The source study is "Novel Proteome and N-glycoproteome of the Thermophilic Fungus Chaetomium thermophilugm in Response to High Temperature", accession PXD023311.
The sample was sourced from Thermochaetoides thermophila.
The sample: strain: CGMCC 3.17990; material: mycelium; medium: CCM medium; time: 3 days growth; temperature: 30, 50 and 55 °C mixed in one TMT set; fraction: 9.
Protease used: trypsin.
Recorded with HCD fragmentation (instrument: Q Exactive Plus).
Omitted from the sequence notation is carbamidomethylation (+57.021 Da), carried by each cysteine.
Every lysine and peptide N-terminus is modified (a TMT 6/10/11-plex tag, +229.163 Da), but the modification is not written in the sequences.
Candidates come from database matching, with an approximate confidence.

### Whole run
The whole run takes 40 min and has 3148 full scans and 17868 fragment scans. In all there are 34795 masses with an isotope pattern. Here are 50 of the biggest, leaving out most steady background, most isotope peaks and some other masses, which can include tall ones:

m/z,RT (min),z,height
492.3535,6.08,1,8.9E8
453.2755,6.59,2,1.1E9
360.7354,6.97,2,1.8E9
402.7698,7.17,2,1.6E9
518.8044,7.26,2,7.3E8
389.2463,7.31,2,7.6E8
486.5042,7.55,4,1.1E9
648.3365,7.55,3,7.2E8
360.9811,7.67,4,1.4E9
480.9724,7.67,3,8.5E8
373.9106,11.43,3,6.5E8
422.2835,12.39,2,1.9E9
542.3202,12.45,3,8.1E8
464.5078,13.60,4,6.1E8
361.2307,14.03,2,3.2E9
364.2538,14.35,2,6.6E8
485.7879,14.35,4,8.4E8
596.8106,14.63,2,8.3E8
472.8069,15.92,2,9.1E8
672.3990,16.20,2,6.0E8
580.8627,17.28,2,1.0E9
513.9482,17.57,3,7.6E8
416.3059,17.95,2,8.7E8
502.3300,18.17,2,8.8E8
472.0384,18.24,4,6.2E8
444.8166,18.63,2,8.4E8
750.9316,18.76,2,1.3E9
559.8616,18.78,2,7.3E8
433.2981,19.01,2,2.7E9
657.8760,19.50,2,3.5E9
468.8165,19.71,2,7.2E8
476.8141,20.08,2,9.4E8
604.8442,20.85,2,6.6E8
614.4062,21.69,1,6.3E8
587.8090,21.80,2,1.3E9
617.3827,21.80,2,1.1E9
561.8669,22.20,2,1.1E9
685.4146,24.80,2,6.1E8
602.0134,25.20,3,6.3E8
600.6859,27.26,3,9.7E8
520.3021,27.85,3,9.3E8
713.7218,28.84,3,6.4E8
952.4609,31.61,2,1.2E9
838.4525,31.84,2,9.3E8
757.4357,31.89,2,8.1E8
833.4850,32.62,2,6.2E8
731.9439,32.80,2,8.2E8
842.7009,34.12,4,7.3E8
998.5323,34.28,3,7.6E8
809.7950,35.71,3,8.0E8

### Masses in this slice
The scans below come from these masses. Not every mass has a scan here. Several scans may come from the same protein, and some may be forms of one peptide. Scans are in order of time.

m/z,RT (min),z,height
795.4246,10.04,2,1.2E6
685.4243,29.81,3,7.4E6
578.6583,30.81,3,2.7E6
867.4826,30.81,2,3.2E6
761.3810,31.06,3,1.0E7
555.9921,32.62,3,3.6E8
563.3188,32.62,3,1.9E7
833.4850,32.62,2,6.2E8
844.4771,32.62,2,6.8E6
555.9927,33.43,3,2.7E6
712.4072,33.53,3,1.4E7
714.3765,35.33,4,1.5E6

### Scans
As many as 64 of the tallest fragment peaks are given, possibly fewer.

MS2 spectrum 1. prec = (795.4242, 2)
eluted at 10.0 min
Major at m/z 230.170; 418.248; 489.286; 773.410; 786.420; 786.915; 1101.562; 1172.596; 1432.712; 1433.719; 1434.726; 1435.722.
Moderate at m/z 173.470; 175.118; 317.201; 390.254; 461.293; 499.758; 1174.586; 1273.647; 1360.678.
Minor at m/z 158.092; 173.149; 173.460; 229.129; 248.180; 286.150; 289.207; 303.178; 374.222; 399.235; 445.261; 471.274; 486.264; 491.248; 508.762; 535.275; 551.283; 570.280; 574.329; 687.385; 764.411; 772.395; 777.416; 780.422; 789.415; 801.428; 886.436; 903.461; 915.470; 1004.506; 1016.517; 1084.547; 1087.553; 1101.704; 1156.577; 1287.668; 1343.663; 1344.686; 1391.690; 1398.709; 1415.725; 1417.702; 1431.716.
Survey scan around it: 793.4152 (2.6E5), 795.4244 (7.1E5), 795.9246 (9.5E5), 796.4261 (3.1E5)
Peak annotations:
158.09 → y1-NH3
175.12 → y1
229.13 → y2-NH3
230.17 → whole tag
286.15 → y3-NH3
289.21 → a1
303.18 → y3
317.20 → b1
390.25 → a2
399.24 → y4-NH3
418.25 → b2
461.29 → a3
471.27 → b3-H2O
486.26 → y5-NH3
489.29 → b3
551.28 → y11++
574.33 → y6
687.39 → b5
772.40 → y8-NH3
786.42 → precursor-H2O++
786.92 → precursor-NH3++
789.42 → y8
801.43 → b6
886.44 → y9-NH3
903.46 → y9
915.47 → b7
1004.51 → y10
1016.52 → b8
1087.55 → b9
1101.56 → y11
1156.58 → b10-H2O
1172.60 → y12
1174.59 → b10
1273.65 → y13
1287.67 → b11
1344.69 → b12
1398.71 → b13-NH3
1415.73 → b13
ID: STAPTNNTASLGAR, near certain
Protein: RNA binding protein (CTHT_0014120, G0S1M4, Chaetomium thermophilum)

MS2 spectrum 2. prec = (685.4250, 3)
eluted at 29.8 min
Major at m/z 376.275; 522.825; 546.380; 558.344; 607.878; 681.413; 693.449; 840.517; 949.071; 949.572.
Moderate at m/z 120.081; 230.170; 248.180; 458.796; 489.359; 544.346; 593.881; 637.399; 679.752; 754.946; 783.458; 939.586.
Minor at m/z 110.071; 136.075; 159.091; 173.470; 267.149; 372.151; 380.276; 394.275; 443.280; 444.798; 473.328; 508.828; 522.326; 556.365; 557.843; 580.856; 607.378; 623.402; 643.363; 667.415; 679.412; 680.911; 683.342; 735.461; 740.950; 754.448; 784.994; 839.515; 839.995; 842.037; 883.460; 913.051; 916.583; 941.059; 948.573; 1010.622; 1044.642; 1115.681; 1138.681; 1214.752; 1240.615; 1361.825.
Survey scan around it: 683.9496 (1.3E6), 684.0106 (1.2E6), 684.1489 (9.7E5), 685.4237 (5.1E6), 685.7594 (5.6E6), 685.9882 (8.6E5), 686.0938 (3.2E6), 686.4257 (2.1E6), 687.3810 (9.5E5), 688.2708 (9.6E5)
Peak annotations:
120.08 → Imm-F
230.17 → whole tag
376.28 → y1
394.28 → b3++
458.80 → b4++
489.36 → y2
522.83 → b5++
546.38 → y3
558.34 → b6++
607.88 → b7++
679.75 → precursor-NH3+++
681.41 → b8++
693.45 → y4
754.95 → b9++
783.46 → b10++
840.00 → b11++
840.52 → y5
916.58 → b4
939.59 → y6
1010.62 → y7
1044.64 → b5
1115.68 → b6
1138.68 → y8
1214.75 → b7
1361.83 → b8
ID: SKLEQAVFFGIK, near certain
Protein: Nucleoporin NUP133 (NUP133, G0S9A7, Chaetomium thermophilum)

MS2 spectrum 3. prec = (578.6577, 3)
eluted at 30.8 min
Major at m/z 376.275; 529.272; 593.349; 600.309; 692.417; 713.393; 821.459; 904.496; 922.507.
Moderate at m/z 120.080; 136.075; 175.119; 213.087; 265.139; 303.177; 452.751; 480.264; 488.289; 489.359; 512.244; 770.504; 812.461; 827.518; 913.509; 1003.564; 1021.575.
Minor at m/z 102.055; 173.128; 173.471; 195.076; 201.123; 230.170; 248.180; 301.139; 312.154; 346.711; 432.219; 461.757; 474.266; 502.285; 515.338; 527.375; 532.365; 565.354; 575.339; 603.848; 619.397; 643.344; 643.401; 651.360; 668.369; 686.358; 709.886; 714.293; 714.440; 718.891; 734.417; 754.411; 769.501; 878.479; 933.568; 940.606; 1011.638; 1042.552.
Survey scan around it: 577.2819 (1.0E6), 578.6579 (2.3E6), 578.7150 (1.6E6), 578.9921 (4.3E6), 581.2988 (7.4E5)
Peak annotations:
102.06 → Imm-E
136.08 → Imm-Y
173.13 → int(SL-CO)
175.12 → y1
201.12 → int(SL)
230.17 → whole tag
265.14 → y5++
303.18 → y3
432.22 → y4
480.26 → b2
512.24 → y5-NH3
529.27 → y5
565.35 → a3
575.34 → b3-H2O
593.35 → b3
600.31 → y6
692.42 → b4
713.39 → y7
812.46 → y8
821.46 → b5
904.50 → b6-H2O
913.51 → y9
922.51 → b6
1003.56 → b7-H2O
1021.58 → b7
1042.55 → y10
ID: YSLVETVLAPEGAR, near certain
Protein: Nucleoporin NUP133 (NUP133, G0S9A7, Chaetomium thermophilum)

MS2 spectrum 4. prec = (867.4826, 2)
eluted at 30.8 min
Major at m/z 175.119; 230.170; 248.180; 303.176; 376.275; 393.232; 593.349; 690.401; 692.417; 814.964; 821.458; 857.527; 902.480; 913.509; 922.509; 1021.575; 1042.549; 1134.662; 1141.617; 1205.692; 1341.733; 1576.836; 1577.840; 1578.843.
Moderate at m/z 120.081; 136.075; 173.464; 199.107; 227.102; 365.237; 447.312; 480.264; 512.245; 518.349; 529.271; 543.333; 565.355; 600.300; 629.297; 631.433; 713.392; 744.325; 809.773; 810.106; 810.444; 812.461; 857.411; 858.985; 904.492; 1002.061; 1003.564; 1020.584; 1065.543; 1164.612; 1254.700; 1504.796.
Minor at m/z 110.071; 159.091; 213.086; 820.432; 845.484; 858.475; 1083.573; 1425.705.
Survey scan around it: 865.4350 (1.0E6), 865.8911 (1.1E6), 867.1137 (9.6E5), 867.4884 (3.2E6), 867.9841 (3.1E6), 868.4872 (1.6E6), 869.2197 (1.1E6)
Same neutral mass as scan 3, at another charge and at about the same time. The peaks in common include scan 3's b7, y1, y3, y5, y7, y8, y9 and y10.
Peak annotations:
136.08 → Imm-Y
175.12 → y1
199.11 → int(PE-CO)
227.10 → int(PE)
230.17 → whole tag
303.18 → y3
365.24 → a1
393.23 → b1
480.26 → b2
512.25 → y5-NH3
529.27 → y5
565.36 → a3
593.35 → b3
692.42 → b4
713.39 → y7
812.46 → y8
821.46 → b5
858.48 → precursor-H2O++
904.49 → b6-H2O
913.51 → y9
922.51 → b6
1003.56 → b7-H2O
1021.58 → b7
1042.55 → y10
1134.66 → b8
1141.62 → y11
1205.69 → b9
1254.70 → y12
1341.73 → y13
ID: YSLVETVLAPEGAR, near certain
Protein: Nucleoporin NUP133 (NUP133, G0S9A7, Chaetomium thermophilum)

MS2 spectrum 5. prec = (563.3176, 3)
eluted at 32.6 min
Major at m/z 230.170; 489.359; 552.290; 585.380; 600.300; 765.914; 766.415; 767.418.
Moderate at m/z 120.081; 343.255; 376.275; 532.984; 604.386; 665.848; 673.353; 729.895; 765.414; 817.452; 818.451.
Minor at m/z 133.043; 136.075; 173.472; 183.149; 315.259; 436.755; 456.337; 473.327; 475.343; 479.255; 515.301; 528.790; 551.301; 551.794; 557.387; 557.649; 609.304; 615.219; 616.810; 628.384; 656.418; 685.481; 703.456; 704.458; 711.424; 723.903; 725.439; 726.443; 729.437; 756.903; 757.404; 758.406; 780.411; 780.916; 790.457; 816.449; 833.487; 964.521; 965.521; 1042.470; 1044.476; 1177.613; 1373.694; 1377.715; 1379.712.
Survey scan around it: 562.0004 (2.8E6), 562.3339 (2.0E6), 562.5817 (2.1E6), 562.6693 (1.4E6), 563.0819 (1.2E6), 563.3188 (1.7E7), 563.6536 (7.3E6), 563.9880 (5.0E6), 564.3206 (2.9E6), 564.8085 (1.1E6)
Peak annotations:
120.08 → Imm-F
133.04 → Imm-C(cam)
230.17 → whole tag
315.26 → a1
343.26 → b1
376.28 → y1
436.76 → y5++
456.34 → b2
489.36 → y2
552.29 → y7++
557.39 → a3
557.65 → precursor-NH3+++
585.38 → b3
616.81 → y8++
656.42 → b4
673.35 → y9++
725.44 → y4
816.45 → b5
ID: LLEACFVDLK plus a sodium ion in place of a proton (+21.982 Da), site not determined, very likely
Protein: Malate dehydrogenase (CTHT_0032190, G0S4Z3, Chaetomium thermophilum)

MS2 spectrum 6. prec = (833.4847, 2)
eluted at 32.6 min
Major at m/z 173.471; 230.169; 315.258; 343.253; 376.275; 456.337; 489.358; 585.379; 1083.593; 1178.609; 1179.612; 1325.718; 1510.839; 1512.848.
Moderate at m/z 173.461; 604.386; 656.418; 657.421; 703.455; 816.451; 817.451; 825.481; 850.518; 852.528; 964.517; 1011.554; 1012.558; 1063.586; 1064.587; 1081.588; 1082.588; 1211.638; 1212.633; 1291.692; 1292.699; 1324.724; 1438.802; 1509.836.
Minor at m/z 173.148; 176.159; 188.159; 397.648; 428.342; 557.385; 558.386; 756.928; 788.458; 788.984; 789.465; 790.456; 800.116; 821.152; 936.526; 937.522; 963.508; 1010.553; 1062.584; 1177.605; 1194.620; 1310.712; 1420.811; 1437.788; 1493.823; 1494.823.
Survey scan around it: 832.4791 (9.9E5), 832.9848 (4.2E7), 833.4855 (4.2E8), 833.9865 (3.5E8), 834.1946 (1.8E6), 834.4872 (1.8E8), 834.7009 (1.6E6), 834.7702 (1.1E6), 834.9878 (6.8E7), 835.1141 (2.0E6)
Compared with scan 5, this peptide measures about 21.98 Da lighter. Recurring here: that scan's b1, b2, b3, b4, b5, y1 and y2. Moved by the same mass: that scan's y4 to 703.46.
Peak annotations:
230.17 → whole tag
315.26 → a1
343.25 → b1
376.28 → y1
428.34 → a2
456.34 → b2
489.36 → y2
557.39 → a3
585.38 → b3
604.39 → y3
656.42 → b4
703.46 → y4
816.45 → b5
850.52 → y5
963.51 → b6
1010.55 → y6
1062.58 → b7
1063.59 → y7-H2O
1081.59 → y7
1177.61 → b8
ID: LLEACFVDLK, near certain
Protein: Malate dehydrogenase (CTHT_0032190, G0S4Z3, Chaetomium thermophilum)

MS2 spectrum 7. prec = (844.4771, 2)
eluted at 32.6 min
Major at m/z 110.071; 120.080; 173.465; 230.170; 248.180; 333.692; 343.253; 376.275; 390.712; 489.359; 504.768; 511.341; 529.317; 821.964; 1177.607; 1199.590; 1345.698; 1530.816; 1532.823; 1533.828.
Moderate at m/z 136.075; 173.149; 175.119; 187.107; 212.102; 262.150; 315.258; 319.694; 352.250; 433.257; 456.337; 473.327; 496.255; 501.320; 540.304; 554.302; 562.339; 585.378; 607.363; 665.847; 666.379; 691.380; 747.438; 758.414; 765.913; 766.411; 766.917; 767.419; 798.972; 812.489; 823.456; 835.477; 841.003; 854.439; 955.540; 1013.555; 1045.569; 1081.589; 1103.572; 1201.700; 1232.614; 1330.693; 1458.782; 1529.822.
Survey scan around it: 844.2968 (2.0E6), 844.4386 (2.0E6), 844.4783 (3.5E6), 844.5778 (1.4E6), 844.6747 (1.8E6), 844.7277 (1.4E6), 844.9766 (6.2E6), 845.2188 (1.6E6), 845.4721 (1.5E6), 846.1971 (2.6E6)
The same neutral mass as scan 5, in a different charge state and at about the same time. Recurring here: that scan's b1, b2, b3, y1 and y2.
Peak annotations:
120.08 → Imm-F
230.17 → whole tag
315.26 → a1
343.25 → b1
376.28 → y1
456.34 → b2
489.36 → y2
585.38 → b3
835.48 → precursor-H2O++
1103.57 → y7
1199.59 → b8
1232.61 → y8
1345.70 → y9
ID: LLEACFVDLK plus a sodium ion in place of a proton (+21.982 Da), site not determined, very likely
Protein: Malate dehydrogenase (CTHT_0032190, G0S4Z3, Chaetomium thermophilum)

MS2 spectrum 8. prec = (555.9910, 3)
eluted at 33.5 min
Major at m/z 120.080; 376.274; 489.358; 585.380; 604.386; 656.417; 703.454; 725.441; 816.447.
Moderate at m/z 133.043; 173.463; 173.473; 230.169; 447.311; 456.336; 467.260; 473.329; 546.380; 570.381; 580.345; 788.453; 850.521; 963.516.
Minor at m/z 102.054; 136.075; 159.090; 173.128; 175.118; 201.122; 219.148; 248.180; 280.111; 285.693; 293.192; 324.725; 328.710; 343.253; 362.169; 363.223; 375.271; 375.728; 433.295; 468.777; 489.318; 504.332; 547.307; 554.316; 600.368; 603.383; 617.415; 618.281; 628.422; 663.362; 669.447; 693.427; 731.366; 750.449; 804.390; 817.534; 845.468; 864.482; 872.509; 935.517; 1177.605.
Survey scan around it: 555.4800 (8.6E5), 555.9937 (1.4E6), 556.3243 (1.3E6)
The same neutral mass as scan 6, in a different charge state. Recurring here: that scan's b5, b6, b8, y1, y2, y3, y4 and y5.
Peak annotations:
102.05 → Imm-E
120.08 → Imm-F
133.04 → Imm-C(cam)
230.17 → whole tag
343.25 → b1
362.17 → int(FVD)
376.27 → y1
456.34 → b2
489.36 → y2
585.38 → b3
604.39 → y3
628.42 → a4
656.42 → b4
703.45 → y4
788.45 → a5
816.45 → b5
850.52 → y5
935.52 → a6
963.52 → b6
1177.61 → b8
ID: LLEACFVDLK, near certain
Protein: Malate dehydrogenase (CTHT_0032190, G0S4Z3, Chaetomium thermophilum)

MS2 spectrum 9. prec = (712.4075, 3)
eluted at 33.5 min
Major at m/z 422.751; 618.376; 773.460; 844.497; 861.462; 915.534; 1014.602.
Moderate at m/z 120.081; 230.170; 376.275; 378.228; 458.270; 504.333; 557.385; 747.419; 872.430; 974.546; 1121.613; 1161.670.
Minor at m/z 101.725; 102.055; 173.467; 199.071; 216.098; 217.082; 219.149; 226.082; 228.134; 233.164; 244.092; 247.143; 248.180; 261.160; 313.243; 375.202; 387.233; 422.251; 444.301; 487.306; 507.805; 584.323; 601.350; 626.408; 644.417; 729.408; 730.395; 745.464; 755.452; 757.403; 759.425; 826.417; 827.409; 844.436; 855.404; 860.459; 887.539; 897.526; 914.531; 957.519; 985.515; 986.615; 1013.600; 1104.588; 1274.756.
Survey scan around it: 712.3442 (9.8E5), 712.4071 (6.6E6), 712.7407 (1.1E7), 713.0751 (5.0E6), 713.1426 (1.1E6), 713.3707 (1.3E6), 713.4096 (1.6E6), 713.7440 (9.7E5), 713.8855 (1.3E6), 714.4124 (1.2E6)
Peak annotations:
102.06 → Imm-E
120.08 → Imm-F
199.07 → int(SE-H2O)
216.10 → int(NE-CO)
217.08 → int(SE)
219.15 → int(VF-CO)
226.08 → int(NE-H2O)
228.13 → int(IN)
230.17 → whole tag
233.16 → int(FI-CO)
244.09 → int(NE)
247.14 → int(VF)
261.16 → int(FI)
375.20 → int(FIN)
376.28 → y1
444.30 → b2
487.31 → y2-NH3
504.33 → y2
557.39 → b3
601.35 → y3-NH3
618.38 → y3
626.41 → b4-H2O
644.42 → b4
729.41 → y4-H2O
730.40 → y4-NH3
745.46 → a5
747.42 → y4
755.45 → b5-H2O
773.46 → b5
844.44 → y5-NH3
844.50 → b6
861.46 → y5
887.54 → a7
897.53 → b7-H2O
915.53 → b7
957.52 → y6-NH3
974.55 → y6
1014.60 → b8
1104.59 → y7-NH3
1121.61 → y7
1161.67 → b9
1274.76 → b10
ID: TLISEAAVFINENQK, near certain
Protein: Nucleoporin NUP133 (NUP133, G0S9A7, Chaetomium thermophilum)

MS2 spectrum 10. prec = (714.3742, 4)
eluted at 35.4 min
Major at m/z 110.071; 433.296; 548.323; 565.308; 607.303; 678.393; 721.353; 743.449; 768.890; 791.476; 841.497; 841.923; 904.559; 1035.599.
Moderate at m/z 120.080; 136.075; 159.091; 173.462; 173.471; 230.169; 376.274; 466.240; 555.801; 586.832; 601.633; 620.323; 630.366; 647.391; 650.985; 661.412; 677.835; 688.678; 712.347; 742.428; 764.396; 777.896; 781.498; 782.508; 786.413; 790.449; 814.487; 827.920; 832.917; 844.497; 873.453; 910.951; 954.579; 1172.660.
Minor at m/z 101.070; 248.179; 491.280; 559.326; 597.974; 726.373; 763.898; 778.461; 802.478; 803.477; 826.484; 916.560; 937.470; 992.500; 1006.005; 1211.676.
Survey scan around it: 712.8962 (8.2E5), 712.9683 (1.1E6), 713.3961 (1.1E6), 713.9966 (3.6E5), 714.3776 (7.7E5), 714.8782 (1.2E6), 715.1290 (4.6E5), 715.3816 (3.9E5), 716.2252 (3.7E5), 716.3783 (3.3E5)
Peak annotations:
101.07 → Imm-Q
110.07 → Imm-H
120.08 → Imm-F
230.17 → whole tag
466.24 → y4
491.28 → b7++
555.80 → b8++
559.33 → b3
565.31 → y5
586.83 → y10++
607.30 → b14+++
620.32 → b9++
630.37 → b4
650.99 → b15+++
677.84 → b10++
678.39 → y6
688.68 → b16+++
712.35 → b11-H2O++
721.35 → b11++
726.37 → b17+++
743.45 → b5
768.89 → b12-H2O++
777.90 → b12++
791.48 → y7
826.48 → b6-H2O
832.92 → b13-H2O++
841.92 → b13++
844.50 → b6
904.56 → y8
937.47 → y16++
1006.01 → y17++
1035.60 → y9
1172.66 → y10
ID: LSEALTHEEDSLQHMLLLVGFSR, very likely
Protein: Nucleoporin NUP133 (NUP133, G0S9A7, Chaetomium thermophilum)

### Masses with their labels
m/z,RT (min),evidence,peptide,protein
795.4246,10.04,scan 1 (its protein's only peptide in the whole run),STAPTNNTASLGAR,RNA binding protein (G0S1M4) (rests on one peptide)
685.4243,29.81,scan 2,SKLEQAVFFGIK,NUP133
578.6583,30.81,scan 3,YSLVETVLAPEGAR,NUP133
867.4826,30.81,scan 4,YSLVETVLAPEGAR,NUP133
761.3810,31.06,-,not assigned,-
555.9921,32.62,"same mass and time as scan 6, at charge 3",LLEACFVDLK,Malate dehydrogenase (G0S4Z3)
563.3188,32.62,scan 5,LLEACFVDLK with a sodium ion in place of a proton (+21.982 Da) (unlocalised),Malate dehydrogenase (G0S4Z3)
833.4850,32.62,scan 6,LLEACFVDLK,Malate dehydrogenase (G0S4Z3)
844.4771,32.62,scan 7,LLEACFVDLK with a sodium ion in place of a proton (+21.982 Da); the site is not settled,Malate dehydrogenase (G0S4Z3)
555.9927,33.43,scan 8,LLEACFVDLK,Malate dehydrogenase (G0S4Z3)
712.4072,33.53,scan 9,TLISEAAVFINENQK,NUP133
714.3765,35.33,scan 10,LSEALTHEEDSLQHMLLLVGFSR,NUP133

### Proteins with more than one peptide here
- Scans 2, 3, 4, 9 and 10: 4 peptides of Nucleoporin NUP133 (NUP133, G0S9A7, Chaetomium thermophilum). These scans cover residues 408-430, 436-449, 592-603 and 713-727 of its 1364 residues.